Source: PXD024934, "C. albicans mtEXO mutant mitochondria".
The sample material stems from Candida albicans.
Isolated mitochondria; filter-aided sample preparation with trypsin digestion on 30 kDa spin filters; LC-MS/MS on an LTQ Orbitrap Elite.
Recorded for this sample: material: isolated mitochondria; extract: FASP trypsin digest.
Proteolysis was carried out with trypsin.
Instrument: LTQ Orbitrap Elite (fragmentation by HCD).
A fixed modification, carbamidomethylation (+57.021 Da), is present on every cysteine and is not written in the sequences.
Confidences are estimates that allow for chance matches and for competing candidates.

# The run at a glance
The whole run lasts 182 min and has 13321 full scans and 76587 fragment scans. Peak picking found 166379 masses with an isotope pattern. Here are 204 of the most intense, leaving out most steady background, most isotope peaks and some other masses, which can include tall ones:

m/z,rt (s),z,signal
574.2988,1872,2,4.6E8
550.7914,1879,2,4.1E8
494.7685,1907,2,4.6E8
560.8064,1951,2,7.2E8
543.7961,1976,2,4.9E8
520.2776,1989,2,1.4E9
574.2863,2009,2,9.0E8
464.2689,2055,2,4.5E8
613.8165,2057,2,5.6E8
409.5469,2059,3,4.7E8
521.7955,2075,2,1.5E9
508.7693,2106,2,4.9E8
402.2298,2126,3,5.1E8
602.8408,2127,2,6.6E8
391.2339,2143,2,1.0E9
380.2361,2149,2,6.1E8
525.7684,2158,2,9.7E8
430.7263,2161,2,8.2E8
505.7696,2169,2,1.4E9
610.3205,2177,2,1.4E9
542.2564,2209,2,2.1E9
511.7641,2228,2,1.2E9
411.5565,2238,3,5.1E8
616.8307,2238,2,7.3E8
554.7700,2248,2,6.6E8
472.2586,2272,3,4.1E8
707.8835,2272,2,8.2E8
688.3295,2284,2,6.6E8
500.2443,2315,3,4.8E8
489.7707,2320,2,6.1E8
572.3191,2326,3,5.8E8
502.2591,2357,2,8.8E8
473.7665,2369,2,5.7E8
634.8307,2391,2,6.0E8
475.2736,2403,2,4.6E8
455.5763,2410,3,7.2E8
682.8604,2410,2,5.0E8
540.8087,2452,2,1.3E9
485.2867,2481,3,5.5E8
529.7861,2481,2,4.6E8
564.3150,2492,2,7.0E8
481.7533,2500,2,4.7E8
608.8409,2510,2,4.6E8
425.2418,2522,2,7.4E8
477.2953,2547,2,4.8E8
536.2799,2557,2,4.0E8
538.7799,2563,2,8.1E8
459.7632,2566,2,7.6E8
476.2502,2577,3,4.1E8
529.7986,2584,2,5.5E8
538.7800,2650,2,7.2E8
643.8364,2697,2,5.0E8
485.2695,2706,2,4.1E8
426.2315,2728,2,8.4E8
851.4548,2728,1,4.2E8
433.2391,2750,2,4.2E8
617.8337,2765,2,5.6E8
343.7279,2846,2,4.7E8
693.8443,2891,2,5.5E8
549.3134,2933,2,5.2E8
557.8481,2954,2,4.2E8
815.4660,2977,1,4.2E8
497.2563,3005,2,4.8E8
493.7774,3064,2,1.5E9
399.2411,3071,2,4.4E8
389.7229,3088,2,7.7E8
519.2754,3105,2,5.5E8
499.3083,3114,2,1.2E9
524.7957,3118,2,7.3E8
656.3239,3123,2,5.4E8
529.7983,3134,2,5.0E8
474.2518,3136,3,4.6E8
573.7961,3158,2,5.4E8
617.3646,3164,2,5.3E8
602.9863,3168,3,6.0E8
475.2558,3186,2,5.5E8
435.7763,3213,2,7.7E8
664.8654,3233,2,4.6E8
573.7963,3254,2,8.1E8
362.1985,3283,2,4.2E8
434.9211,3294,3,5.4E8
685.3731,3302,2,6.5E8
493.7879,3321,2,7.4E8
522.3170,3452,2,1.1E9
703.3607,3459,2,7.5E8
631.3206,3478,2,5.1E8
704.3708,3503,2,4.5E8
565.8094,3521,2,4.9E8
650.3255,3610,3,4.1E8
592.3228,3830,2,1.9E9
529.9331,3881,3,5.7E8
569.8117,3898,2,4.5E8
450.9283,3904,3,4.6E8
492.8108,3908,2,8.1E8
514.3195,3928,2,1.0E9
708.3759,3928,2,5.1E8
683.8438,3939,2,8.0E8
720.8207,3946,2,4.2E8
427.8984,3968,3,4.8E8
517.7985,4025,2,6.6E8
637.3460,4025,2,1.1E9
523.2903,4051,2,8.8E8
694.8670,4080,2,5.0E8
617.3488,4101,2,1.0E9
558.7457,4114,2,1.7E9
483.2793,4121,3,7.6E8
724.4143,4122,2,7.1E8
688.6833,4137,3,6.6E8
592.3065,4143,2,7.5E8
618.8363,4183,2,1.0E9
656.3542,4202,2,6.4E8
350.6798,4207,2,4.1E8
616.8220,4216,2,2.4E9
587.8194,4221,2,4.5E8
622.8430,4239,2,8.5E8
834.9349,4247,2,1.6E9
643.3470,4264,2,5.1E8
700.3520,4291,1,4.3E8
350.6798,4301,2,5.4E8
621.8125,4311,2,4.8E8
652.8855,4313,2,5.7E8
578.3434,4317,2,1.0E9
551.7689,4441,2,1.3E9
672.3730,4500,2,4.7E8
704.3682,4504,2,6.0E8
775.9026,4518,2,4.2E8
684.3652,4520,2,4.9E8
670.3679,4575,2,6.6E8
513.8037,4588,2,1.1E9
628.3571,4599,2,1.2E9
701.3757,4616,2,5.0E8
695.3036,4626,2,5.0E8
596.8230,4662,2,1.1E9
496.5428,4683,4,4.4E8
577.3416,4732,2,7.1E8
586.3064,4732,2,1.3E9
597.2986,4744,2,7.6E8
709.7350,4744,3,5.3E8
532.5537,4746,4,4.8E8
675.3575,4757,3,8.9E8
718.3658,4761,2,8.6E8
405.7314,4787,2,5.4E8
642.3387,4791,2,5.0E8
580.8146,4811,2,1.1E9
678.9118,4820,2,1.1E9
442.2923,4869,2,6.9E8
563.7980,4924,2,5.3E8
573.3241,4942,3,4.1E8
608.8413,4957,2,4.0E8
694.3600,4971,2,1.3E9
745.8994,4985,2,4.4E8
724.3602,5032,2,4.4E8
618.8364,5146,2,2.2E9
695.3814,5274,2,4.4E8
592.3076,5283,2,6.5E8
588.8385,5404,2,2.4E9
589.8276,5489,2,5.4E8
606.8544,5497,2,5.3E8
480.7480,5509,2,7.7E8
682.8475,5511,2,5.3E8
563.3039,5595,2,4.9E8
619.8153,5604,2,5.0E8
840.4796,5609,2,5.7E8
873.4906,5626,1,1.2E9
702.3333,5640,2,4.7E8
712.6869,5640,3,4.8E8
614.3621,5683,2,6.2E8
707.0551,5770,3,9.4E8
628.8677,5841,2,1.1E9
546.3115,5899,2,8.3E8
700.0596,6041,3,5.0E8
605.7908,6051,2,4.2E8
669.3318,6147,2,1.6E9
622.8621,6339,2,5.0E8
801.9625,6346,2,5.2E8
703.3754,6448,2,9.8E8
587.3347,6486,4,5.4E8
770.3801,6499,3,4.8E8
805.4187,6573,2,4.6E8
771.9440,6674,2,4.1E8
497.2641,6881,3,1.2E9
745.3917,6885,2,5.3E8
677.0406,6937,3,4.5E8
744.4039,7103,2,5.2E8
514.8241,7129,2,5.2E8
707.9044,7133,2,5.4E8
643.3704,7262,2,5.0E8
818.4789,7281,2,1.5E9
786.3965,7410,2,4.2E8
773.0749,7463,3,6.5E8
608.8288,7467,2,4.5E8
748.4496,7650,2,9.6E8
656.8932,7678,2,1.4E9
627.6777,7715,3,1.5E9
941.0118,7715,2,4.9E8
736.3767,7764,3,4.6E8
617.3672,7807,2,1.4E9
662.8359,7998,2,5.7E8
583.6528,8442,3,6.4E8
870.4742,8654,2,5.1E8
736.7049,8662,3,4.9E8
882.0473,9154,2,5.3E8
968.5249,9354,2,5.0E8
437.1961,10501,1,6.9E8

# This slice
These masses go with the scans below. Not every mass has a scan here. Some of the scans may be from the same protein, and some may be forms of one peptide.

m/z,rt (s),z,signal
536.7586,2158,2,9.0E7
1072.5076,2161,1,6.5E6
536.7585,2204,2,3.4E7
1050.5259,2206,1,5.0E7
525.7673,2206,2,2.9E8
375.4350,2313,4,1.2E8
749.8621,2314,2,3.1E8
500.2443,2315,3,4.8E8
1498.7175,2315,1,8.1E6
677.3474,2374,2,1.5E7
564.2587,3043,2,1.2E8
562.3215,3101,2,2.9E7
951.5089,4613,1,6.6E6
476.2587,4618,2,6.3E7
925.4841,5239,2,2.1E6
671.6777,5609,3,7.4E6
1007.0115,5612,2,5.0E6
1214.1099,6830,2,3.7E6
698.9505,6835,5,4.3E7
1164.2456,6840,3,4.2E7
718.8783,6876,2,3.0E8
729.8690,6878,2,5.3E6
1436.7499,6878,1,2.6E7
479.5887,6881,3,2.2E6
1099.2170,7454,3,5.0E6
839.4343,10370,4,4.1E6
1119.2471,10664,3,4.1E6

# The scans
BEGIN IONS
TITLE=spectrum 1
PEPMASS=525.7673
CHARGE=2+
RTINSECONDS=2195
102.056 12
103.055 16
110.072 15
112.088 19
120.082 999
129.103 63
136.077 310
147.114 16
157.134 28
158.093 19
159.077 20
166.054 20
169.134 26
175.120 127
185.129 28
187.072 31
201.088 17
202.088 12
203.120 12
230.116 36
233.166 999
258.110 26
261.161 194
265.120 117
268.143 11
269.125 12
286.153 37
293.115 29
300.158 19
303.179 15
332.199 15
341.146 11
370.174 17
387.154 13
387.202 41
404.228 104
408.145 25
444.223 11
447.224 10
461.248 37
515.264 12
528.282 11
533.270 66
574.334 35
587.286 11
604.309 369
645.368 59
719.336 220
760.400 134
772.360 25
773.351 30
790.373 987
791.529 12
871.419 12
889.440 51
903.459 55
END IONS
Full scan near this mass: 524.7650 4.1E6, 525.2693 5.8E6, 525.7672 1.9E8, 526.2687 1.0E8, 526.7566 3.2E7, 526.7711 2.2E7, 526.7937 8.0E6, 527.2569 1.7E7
Possible identities:
- FIADAETQR (99%)
Assigned peaks: 102.056 imm E, 112.088 imm R-NH3, 120.082 imm F, 157.134 IA-CO internal, 158.093 y1-NH3, 159.077 AD-CO internal, 175.120 y1, 185.129 IA internal, 187.072 AD internal, 201.088 AE internal, 230.116 TQ internal, 233.166 a2, 258.110 ADA internal, 261.161 b2, 286.153 y2-NH3, 300.158 IAD internal, 303.179 y2, 332.199 b3, 387.154 ADAE internal, 387.202 y3-NH3, 404.228 y3, 447.224 b4, 515.264 y4-H2O, 533.270 y4, 587.286 y5-NH3, 604.309 y5, 719.336 y6, 772.360 y7-H2O, 773.351 y7-NH3, 790.373 y7, 903.459 y8

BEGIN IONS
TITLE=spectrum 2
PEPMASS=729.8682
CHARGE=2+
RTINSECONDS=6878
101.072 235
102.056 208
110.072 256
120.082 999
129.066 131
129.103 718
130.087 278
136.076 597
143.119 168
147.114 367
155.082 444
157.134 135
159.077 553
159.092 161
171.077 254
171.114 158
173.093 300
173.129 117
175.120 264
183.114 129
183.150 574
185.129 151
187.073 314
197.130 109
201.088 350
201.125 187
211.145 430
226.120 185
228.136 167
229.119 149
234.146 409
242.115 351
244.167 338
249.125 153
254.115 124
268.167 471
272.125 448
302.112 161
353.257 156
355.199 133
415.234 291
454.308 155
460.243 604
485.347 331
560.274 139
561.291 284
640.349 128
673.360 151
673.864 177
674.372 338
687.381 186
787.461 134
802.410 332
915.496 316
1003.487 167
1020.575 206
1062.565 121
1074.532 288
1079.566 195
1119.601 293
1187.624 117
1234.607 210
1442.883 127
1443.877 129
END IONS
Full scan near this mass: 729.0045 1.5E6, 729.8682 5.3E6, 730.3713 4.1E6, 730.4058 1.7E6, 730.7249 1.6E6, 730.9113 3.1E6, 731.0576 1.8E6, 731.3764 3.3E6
Possible identities: unknown

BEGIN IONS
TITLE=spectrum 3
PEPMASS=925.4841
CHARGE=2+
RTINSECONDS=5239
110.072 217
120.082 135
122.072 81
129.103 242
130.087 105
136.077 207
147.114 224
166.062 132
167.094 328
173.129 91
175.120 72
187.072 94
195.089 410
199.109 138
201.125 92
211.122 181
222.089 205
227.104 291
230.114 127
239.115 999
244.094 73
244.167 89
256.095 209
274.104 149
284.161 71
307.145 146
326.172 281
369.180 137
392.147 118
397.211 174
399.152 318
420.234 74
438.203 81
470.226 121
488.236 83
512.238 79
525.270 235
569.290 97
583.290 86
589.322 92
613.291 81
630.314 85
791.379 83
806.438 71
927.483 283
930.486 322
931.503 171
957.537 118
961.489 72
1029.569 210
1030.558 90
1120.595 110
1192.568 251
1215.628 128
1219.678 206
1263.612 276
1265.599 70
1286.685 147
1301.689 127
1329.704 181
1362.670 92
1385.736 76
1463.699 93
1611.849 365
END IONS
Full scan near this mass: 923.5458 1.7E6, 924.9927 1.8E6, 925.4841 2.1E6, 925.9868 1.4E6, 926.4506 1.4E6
Possible identities:
- THPEVAWVGLNEEQLK (90%)
Assigned peaks: 110.072 imm H, 129.103 y1-H2O, 130.087 y1-NH3, 147.114 y1, 211.122 a2, 239.115 b2, 326.172 PEV internal, 397.211 PEVA internal, 583.290 PEVAW internal, 806.438 y14²⁺, 930.486 y8, 1029.569 y9, 1215.628 y10, 1286.685 y11, 1385.736 y12, 1611.849 y14

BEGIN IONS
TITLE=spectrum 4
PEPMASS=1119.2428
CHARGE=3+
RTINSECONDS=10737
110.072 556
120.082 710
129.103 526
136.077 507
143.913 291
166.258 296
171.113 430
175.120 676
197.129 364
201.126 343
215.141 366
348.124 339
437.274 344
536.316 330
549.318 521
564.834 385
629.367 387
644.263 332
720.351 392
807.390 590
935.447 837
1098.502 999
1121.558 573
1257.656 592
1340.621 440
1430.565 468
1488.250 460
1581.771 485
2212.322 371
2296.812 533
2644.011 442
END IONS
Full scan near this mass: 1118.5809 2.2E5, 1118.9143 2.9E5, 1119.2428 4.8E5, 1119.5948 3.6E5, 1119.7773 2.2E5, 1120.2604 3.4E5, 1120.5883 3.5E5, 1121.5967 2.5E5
Possible identities:
- VLGVHIIGPNAGEMIAEAGLALEYGASTEDISR as its M+2 isotope (75%)
- VLGVHIIGPN[Deamidated]AGEMIAEAGLALEYGASTEDISR as its M+1 isotope (10%)
Assigned peaks under the best match: 110.072 imm H, 136.077 imm Y, 171.113 LG internal, 175.120 y1, 536.316 b11²⁺, 564.834 b12²⁺, 720.351 y6, 807.390 y7, 935.447 y9, 1098.502 y10, 1340.621 y12, 1581.771 y15

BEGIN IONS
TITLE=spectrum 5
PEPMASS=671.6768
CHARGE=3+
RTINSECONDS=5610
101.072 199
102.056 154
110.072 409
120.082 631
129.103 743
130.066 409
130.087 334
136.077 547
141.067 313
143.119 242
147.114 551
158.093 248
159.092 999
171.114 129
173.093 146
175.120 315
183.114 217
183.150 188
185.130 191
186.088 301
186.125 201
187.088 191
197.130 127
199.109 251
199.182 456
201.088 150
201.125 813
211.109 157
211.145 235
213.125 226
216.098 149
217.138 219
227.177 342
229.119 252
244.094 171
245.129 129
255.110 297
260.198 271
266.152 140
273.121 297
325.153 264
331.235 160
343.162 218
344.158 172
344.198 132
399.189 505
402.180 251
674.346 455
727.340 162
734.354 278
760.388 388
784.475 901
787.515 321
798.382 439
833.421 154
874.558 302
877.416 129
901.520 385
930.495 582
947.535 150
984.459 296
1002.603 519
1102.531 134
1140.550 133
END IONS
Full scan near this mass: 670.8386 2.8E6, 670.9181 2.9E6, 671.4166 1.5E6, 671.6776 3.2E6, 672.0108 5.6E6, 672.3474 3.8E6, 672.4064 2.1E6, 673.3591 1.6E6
Relative to scan 3, this peptide measures about 163.05 Da heavier. Recurring here: that scan's y1 and y8. Shifted by that mass: scan 3's b2 to 402.180 (b3 here).
Possible identities:
- YTHPEVAWVGLNEEQLK (99%)
Assigned peaks: 101.072 imm Q, 102.056 imm E, 110.072 imm H, 129.103 y1-H2O, 130.087 y1-NH3, 136.077 imm Y, 147.114 y1, 159.092 imm W, 260.198 y2, 402.180 b3, 727.340 b6, 760.388 y6, 798.382 b7, 877.416 b15²⁺, 930.495 y8, 984.459 b8, 1140.550 b10

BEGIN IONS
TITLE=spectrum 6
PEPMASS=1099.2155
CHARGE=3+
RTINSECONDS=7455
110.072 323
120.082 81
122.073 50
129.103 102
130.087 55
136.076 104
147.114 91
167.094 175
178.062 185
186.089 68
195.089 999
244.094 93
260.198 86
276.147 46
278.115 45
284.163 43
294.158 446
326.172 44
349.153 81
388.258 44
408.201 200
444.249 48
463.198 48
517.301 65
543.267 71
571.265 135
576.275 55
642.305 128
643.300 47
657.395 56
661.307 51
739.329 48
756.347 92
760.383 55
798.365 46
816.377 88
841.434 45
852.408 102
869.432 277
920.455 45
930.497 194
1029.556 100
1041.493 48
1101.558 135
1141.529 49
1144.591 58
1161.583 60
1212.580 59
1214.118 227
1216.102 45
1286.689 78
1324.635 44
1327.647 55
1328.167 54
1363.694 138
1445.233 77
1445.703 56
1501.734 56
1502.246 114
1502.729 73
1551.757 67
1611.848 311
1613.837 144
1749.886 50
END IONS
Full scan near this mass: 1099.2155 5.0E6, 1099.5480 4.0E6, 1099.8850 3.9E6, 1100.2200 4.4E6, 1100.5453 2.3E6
Relative to scan 5, the neutral mass is about 1282.62 Da heavier. The peaks in common include that scan's y1, y2, y6 and y8.
Possible identities:
- GHVNYANIPSVMYTHPEVAWVGLNEEQLK (99%)
Assigned peaks: 110.072 imm H, 129.103 y1-H2O, 130.087 y1-NH3, 136.076 imm Y, 147.114 y1, 167.094 a2, 186.089 AN internal, 195.089 b2, 244.094 NE internal, 260.198 y2, 276.147 b3-H2O, 278.115 NY internal, 284.163 PSV internal, 294.158 b3, 326.172 PEV internal, 349.153 NYA internal, 388.258 y3, 408.201 b4, 463.198 NYAN internal, 517.301 y4, 543.267 a5, 571.265 b5, 642.305 b6, 739.329 b7-NH3, 756.347 b7, 760.383 y6, 841.434 a8, 852.408 b8-NH3, 869.432 b8, 930.497 y8, 1029.556 y9, 1214.118 y21²⁺, 1286.689 y11, 1445.703 b26-H2O²⁺, 1501.734 y26²⁺, 1502.246 y26²⁺ M+1, 1611.848 y14

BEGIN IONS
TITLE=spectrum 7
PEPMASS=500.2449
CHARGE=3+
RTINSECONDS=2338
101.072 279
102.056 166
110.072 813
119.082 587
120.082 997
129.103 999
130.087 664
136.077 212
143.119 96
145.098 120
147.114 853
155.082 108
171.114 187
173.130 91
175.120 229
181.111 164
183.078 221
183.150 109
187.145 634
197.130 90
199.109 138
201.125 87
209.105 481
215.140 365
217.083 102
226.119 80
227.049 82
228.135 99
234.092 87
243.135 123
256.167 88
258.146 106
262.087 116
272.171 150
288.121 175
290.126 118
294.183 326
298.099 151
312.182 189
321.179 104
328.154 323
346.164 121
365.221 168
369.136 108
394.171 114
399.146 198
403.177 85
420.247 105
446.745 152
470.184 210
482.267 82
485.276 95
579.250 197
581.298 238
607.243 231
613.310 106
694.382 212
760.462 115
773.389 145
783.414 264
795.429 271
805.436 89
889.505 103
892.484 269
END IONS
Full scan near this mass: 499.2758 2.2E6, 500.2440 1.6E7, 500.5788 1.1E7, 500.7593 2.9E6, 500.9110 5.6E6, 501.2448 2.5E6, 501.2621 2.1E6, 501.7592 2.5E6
Possible identities:
- TCHAHPTLSEAFK (99%)
Assigned peaks: 102.056 imm E, 110.072 imm H, 120.082 imm F, 129.103 y1-H2O, 130.087 y1-NH3, 147.114 y1, 171.114 PT-CO internal, 173.130 LS-CO internal, 181.111 HA-CO internal, 187.145 TL-CO internal, 197.130 TL-H2O internal, 199.109 PT internal, 201.125 LS internal, 209.105 HA internal, 215.140 TL internal, 217.083 SE internal, 234.092 a2, 262.087 b2, 288.121 SEA internal, 294.183 y2, 298.099 CH internal, 346.164 HAH internal, 365.221 y3, 369.136 CHA internal, 394.171 b7-H2O²⁺, 399.146 b3, 403.177 b7²⁺, 446.745 y8²⁺, 470.184 b4, 579.250 a5, 581.298 y5, 607.243 b5, 694.382 y6, 795.429 y7, 892.484 y8

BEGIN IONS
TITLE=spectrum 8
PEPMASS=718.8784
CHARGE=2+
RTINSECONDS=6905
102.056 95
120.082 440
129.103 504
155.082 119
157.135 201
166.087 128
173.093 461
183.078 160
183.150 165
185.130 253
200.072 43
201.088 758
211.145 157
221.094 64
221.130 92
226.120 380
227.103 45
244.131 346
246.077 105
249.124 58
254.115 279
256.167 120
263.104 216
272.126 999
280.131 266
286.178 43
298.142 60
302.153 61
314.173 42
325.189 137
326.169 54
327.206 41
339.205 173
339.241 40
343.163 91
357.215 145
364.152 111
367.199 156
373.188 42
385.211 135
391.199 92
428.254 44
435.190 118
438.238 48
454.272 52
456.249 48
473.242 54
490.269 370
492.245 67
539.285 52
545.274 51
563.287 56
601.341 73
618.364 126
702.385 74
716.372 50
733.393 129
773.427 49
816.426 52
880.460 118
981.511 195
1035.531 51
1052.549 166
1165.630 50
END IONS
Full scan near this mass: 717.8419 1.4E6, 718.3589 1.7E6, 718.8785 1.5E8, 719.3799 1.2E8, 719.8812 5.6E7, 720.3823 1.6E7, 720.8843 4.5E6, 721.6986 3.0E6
Possible identities:
- EAALATFDKPINF (99%)
Assigned peaks: 102.056 a1, 120.082 imm F, 157.135 AL-CO internal, 166.087 y1, 173.093 a2, 183.078 b2-H2O, 183.150 PI-CO internal, 185.130 AL internal, 201.088 b2, 211.145 PI internal, 221.130 TF-CO internal, 244.131 a3, 249.124 TF internal, 254.115 b3-H2O, 256.167 AAL internal, 263.104 y2-NH3, 272.126 b3, 280.131 y2, 286.178 LAT internal, 325.189 PIN internal, 327.206 AALA internal, 339.241 KPI internal, 357.215 a4, 364.152 TFD internal, 367.199 y6²⁺, 385.211 b4, 391.199 FDK internal, 428.254 a5, 435.190 ATFD internal, 438.238 b5-H2O, 454.272 DKPI internal, 456.249 b5, 473.242 y4-NH3, 490.269 y4, 492.245 TFDK internal, 539.285 b6-H2O, 601.341 y5-NH3, 618.364 y5, 716.372 y6-NH3, 733.393 y6, 880.460 y7, 981.511 y8, 1052.549 y9, 1165.630 y10

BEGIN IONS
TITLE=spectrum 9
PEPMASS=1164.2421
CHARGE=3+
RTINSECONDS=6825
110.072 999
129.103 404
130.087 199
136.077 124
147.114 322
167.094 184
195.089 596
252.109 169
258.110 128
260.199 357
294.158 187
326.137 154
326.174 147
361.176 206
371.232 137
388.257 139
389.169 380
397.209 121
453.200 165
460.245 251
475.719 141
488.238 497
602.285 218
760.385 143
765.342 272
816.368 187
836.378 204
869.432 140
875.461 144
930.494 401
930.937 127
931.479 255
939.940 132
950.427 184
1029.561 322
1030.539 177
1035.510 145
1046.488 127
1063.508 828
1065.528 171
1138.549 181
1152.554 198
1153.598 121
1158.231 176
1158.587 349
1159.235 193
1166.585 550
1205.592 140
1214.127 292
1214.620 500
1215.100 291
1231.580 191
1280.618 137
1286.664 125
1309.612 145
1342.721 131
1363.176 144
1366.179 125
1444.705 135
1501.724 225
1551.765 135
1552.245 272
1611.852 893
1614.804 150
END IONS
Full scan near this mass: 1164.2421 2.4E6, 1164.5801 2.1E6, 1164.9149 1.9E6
Possible identities:
- GHGHVNYANIPSVMYTHPEVAWVGLNEEQLK as its M+1 isotope (99%)
Assigned peaks: 110.072 imm H, 129.103 y1-H2O, 130.087 y1-NH3, 136.077 imm Y, 147.114 y1, 167.094 a2, 195.089 b2, 252.109 b3, 258.110 EQ internal, 260.199 y2, 294.158 GHV internal, 326.174 PEV internal, 361.176 a4, 371.232 y3-NH3, 388.257 y3, 389.169 b4, 397.209 PEVA internal, 460.245 a5, 475.719 b9²⁺, 488.238 b5, 602.285 b6, 760.385 y6, 765.342 b7, 836.378 b8, 930.494 y8, 930.937 b17-H2O²⁺, 939.940 b17²⁺, 950.427 b9, 1029.561 y9, 1035.510 a10, 1046.488 b10-NH3, 1063.508 b10, 1158.231 precursor-NH3³⁺, 1205.592 y21-NH3²⁺, 1214.127 y21²⁺, 1214.620 y21²⁺ M+1, 1280.618 b23²⁺, 1286.664 y11, 1363.176 y24²⁺, 1444.705 y25²⁺, 1501.724 y26²⁺, 1611.852 y14

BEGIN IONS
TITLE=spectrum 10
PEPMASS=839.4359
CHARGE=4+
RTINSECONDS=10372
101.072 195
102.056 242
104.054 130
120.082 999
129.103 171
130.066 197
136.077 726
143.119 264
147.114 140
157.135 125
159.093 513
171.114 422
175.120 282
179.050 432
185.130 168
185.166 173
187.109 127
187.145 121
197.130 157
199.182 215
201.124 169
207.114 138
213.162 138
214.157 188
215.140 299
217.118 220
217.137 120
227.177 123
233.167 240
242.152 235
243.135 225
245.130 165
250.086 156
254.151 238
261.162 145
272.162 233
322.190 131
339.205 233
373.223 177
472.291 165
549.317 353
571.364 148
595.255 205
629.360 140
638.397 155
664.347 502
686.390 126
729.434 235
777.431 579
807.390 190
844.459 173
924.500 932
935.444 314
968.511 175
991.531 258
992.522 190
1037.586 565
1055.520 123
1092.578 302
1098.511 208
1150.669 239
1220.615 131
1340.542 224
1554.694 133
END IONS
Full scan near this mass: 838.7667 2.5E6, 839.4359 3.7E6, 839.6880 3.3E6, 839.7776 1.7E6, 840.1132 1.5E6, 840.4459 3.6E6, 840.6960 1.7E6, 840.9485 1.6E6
Possible identities:
- VLGVHIIGPNAGEMIAEAGLALEYGASTEDISR as its M+1 isotope (60%)
- something else (40%)
Assigned peaks: 102.056 imm E, 104.054 imm M, 136.077 imm Y, 175.120 y1, 185.166 a2, 213.162 b2, 245.130 y2-NH3, 629.360 b13²⁺, 807.390 y7, 935.444 y9, 1098.511 y10

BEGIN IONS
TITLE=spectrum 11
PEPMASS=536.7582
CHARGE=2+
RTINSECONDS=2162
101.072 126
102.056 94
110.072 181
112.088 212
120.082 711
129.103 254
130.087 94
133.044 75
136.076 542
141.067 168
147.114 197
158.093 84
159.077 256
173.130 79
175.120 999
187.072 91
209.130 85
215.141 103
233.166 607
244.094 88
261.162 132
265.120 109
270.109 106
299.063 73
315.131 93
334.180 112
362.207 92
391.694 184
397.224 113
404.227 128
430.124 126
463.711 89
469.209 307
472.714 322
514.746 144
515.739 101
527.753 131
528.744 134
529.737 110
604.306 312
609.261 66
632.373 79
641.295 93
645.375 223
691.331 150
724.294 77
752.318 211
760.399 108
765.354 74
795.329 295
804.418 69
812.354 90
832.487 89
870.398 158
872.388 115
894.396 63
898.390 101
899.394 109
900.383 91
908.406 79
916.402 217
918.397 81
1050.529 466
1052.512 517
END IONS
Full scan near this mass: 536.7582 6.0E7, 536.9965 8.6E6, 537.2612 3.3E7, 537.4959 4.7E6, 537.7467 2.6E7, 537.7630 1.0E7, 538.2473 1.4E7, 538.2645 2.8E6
Compared with scan 1, this peptide measures about 21.98 Da heavier. Shared peaks include scan 1's b2, y1, y3 and y5. Shifted by that mass: scan 1's b4 to 469.209, y7 to 812.354.
Possible identities:
- FIADAETQR with a sodium ion in place of a proton (+21.982 Da); the site is not settled (90%)
Assigned peaks: 101.072 imm Q, 102.056 imm E, 112.088 imm R-NH3, 120.082 imm F, 158.093 y1-NH3, 175.120 y1, 233.166 a2, 261.162 b2, 404.227 y3, 469.209 b4, 527.753 precursor-H2O²⁺, 604.306 y5, 724.294 y6-NH3, 752.318 b7-H2O, 795.329 y7-NH3, 812.354 y7, 870.398 a8, 898.390 b8, 899.394 b8 M+1, 908.406 y8-NH3

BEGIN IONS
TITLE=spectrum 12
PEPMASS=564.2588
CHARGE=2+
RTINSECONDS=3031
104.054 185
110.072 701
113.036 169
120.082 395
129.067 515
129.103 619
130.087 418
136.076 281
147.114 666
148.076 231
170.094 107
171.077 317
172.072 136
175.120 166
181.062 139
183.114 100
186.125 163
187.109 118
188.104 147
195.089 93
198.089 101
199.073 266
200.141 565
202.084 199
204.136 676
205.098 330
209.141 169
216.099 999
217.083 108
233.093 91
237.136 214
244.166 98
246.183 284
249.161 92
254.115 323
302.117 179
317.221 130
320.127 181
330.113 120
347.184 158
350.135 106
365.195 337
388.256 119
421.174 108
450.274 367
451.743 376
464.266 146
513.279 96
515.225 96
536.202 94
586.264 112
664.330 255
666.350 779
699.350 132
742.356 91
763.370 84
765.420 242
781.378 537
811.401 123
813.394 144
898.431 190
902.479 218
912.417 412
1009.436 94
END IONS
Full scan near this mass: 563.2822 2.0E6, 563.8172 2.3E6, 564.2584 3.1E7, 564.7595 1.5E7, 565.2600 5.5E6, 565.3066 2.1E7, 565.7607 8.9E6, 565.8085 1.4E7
Possible identities:
- TNMDTDGFVK (99%)
Assigned peaks: 104.054 imm M, 120.082 imm F, 129.103 y1-H2O, 130.087 y1-NH3, 147.114 y1, 188.104 a2, 198.089 b2-H2O, 199.073 b2-NH3, 216.099 b2, 246.183 y2, 320.127 DGF internal, 330.113 b3-NH3, 421.174 TDGF internal, 450.274 y4, 666.350 y6, 763.370 y7-H2O, 781.378 y7, 912.417 y8, 1009.436 y9-NH3

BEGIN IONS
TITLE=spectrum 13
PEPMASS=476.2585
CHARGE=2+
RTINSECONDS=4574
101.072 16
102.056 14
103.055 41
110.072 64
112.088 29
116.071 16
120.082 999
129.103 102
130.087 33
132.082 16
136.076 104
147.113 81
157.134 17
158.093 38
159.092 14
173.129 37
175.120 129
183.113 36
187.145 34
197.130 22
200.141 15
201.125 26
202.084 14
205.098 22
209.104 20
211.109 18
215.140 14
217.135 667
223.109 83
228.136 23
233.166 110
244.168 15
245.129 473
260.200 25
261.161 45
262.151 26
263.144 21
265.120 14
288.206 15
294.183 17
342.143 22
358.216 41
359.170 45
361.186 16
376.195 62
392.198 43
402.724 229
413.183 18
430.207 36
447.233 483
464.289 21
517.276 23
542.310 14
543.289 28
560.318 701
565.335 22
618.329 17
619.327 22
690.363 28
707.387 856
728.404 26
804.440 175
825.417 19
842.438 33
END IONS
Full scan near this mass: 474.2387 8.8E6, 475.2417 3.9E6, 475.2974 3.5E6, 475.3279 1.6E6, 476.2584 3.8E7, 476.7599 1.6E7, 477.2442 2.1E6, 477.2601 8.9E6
Possible identities:
- FPFIANSR (99%)
Assigned peaks: 112.088 imm R-NH3, 120.082 imm F, 158.093 y1-NH3, 175.120 y1, 202.084 NS internal, 217.135 a2, 233.166 FI-CO internal, 245.129 b2, 261.161 FI internal, 262.151 y2, 358.216 PFI internal, 359.170 y3-NH3, 376.195 y3, 392.198 b3, 402.724 y7²⁺, 430.207 y4-NH3, 447.233 y4, 542.310 y5-H2O, 543.289 y5-NH3, 560.318 y5, 690.363 b6, 707.387 y6, 804.440 y7

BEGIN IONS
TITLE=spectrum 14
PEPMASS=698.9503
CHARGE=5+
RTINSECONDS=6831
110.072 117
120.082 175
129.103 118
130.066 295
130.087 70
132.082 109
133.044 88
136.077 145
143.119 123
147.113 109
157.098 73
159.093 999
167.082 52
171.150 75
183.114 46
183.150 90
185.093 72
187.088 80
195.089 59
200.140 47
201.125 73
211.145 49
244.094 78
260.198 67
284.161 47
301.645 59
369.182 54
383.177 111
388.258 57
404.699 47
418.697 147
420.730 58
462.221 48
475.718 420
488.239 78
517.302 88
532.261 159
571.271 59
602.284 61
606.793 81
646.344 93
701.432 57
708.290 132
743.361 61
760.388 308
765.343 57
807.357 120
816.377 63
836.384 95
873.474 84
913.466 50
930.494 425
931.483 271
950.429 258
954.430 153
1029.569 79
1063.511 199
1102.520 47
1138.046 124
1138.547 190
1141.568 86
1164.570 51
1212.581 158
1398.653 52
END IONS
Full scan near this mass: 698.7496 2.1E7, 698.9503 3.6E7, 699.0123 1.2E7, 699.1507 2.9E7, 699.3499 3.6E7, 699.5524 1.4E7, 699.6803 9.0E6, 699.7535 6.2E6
Possible identities:
- GHGHVNYANIPSVMYTHPEVAWVGLNEEQLK as its M+1 isotope (99%)
Assigned peaks: 110.072 imm H, 129.103 y1-H2O, 130.087 y1-NH3, 136.077 imm Y, 147.113 y1, 157.098 VG internal, 159.093 imm W, 167.082 PS-H2O internal, 183.150 IP-CO internal, 185.093 PS internal, 195.089 b2, 211.145 IP internal, 244.094 NE internal, 260.198 y2, 284.161 PSV internal, 301.645 b6²⁺, 383.177 b7²⁺, 388.258 y3, 418.697 b8²⁺, 475.718 b9²⁺, 488.239 b5, 517.302 y4, 532.261 b10²⁺, 602.284 b6, 646.344 y5, 743.361 y6-NH3, 760.388 y6, 765.343 b7, 836.384 b8, 873.474 y7, 913.466 y8-NH3, 930.494 y8, 950.429 b9, 1029.569 y9, 1063.511 b10, 1102.520 b20²⁺, 1138.046 b21²⁺, 1138.547 b21²⁺ M+1

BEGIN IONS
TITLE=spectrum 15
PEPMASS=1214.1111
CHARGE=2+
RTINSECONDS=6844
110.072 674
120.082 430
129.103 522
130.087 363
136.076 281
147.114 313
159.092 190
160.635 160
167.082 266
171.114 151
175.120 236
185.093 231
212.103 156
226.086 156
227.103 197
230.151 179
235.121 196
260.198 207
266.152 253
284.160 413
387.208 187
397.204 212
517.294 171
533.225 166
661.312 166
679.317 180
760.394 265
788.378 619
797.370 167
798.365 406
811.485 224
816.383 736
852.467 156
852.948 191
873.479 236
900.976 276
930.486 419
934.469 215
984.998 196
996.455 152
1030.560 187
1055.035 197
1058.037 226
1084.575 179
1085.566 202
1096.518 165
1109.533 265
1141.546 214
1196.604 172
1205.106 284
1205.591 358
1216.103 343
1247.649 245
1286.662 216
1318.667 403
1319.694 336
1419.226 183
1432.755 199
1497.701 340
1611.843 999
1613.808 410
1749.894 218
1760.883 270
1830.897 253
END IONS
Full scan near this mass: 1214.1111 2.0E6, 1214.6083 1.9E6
Compared with scan 5, the neutral mass is about 414.20 Da heavier. Shared peaks include that scan's y1, y2, y6 and y8. Moved by the same mass: that scan's b3 to 816.383 (b7 here), b6 to 1141.546 (b10 here).
Possible identities:
- PSVMYTHPEVAWVGLNEEQLK (99%)
Assigned peaks: 110.072 imm H, 129.103 y1-H2O, 130.087 y1-NH3, 136.076 imm Y, 147.114 y1, 159.092 imm W, 167.082 b2-H2O, 171.114 VA internal, 185.093 b2, 227.103 PE internal, 235.121 HP internal, 260.198 y2, 266.152 b3-H2O, 284.160 b3, 517.294 y4, 661.312 b6-H2O, 679.317 b6, 760.394 y6, 788.378 a7, 798.365 b7-H2O, 816.383 b7, 873.479 y7, 930.486 y8, 1141.546 b10, 1205.106 precursor-H2O²⁺, 1205.591 precursor-NH3²⁺, 1286.662 y11, 1497.701 b13, 1611.843 y14

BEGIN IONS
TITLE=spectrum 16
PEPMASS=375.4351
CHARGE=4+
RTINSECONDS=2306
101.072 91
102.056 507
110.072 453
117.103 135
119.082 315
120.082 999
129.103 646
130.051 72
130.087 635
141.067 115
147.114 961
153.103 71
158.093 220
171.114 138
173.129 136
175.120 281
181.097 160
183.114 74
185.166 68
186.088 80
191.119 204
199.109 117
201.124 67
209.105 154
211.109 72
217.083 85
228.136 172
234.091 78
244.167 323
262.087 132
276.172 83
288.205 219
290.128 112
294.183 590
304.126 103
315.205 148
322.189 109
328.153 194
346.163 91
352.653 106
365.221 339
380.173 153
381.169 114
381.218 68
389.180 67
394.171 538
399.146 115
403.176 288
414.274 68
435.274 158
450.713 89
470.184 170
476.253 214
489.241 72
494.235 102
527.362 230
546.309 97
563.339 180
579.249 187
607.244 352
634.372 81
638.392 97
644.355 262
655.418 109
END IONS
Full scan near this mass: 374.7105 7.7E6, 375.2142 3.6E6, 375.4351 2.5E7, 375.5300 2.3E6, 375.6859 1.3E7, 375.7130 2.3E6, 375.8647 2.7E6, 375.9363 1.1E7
The same neutral mass as scan 7, in a different charge state. Recurring here: that scan's b2, b3, b4, b5, b7²⁺, y1, y2 and y3.
Possible identities:
- TCHAHPTLSEAFK (99%)
Assigned peaks: 102.056 imm E, 110.072 imm H, 120.082 imm F, 129.103 y1-H2O, 130.087 y1-NH3, 147.114 y1, 171.114 PT-CO internal, 173.129 LS-CO internal, 181.097 PT-H2O internal, 183.114 y3²⁺, 199.109 PT internal, 201.124 LS internal, 209.105 HA internal, 217.083 SE internal, 234.091 a2, 262.087 b2, 276.172 y2-H2O, 294.183 y2, 304.126 b5²⁺, 346.163 HAH internal, 352.653 b6²⁺, 365.221 y3, 394.171 b7-H2O²⁺, 399.146 b3, 403.176 b7²⁺, 450.713 b8-H2O²⁺, 470.184 b4, 476.253 y4-H2O, 579.249 a5, 607.244 b5

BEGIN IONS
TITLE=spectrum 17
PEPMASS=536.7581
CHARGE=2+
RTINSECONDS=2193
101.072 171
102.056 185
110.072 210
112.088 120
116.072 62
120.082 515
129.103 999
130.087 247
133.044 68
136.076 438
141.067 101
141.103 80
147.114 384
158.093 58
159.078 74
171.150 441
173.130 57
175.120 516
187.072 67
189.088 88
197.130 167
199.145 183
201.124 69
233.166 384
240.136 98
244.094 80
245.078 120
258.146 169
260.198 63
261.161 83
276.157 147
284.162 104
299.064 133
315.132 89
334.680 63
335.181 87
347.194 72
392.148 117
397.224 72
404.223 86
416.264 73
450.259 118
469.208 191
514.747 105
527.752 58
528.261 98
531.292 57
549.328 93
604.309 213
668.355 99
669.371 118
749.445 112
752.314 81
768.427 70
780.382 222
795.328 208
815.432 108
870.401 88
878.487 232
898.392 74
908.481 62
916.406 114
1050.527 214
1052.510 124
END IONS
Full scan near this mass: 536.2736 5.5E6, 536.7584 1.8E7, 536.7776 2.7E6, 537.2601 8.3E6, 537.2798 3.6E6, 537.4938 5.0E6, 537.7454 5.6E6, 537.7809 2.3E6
Same precursor as scan 11. The peaks in common include scan 11's b2, b4, b8, y1, y3 and y5.
Possible identities:
- FIADAETQR with a sodium ion in place of a proton (+21.982 Da) (unlocalised) (90%)
Assigned peaks: 101.072 imm Q, 102.056 imm E, 112.088 imm R-NH3, 120.082 imm F, 158.093 y1-NH3, 175.120 y1, 233.166 a2, 261.161 b2, 404.223 y3, 469.208 b4, 527.752 precursor-H2O²⁺, 604.309 y5, 795.328 y7-NH3, 870.401 a8, 898.392 b8

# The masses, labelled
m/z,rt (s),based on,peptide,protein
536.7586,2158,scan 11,"FIADAETQR plus a sodium ion in place of a proton (+21.982 Da), site not determined",LPD1
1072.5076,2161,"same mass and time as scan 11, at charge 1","FIADAETQR, carrying a sodium ion in place of a proton (+21.982 Da) at an undetermined site",LPD1
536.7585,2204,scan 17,"FIADAETQR and a sodium ion in place of a proton (+21.982 Da), position not fixed by the fragments",LPD1
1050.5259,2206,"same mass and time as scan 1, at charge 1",FIADAETQR,LPD1
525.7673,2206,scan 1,FIADAETQR,LPD1
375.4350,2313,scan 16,TCHAHPTLSEAFK,LPD1
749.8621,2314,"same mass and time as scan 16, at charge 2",TCHAHPTLSEAFK,LPD1
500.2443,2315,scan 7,TCHAHPTLSEAFK,LPD1
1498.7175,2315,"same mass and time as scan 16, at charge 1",TCHAHPTLSEAFK,LPD1
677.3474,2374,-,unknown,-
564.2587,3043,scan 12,TNMDTDGFVK,LPD1
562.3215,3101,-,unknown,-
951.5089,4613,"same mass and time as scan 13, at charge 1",FPFIANSR,LPD1
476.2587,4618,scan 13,FPFIANSR,LPD1
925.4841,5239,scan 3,THPEVAWVGLNEEQLK,LPD1
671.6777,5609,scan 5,YTHPEVAWVGLNEEQLK,LPD1
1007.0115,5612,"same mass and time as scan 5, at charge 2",YTHPEVAWVGLNEEQLK,LPD1
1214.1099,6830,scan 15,PSVMYTHPEVAWVGLNEEQLK,LPD1
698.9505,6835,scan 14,GHGHVNYANIPSVMYTHPEVAWVGLNEEQLK as its M+1 isotope,LPD1
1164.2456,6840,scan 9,GHGHVNYANIPSVMYTHPEVAWVGLNEEQLK as its M+1 isotope,LPD1
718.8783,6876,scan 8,EAALATFDKPINF,LPD1
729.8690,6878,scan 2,unknown,-
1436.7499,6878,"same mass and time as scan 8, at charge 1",EAALATFDKPINF,LPD1
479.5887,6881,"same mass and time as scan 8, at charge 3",EAALATFDKPINF,LPD1
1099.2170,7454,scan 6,GHVNYANIPSVMYTHPEVAWVGLNEEQLK,LPD1
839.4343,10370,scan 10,VLGVHIIGPNAGEMIAEAGLALEYGASTEDISR as its M+1 isotope (uncertain),"LPD1, if the peptide is right"
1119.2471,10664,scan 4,VLGVHIIGPNAGEMIAEAGLALEYGASTEDISR as its M+2 isotope (uncertain),LPD1

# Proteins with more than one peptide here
- Scans 1, 3, 4, 5, 6, 7, 8, 9, 11, 12, 13, 14, 15, 16 and 17: 11 peptides of Dihydrolipoyl dehydrogenase (LPD1, Q59RQ6). These scans cover residues 363-393, 404-411 and 414-491 of its 491 residues. Scan 10 may belong here too.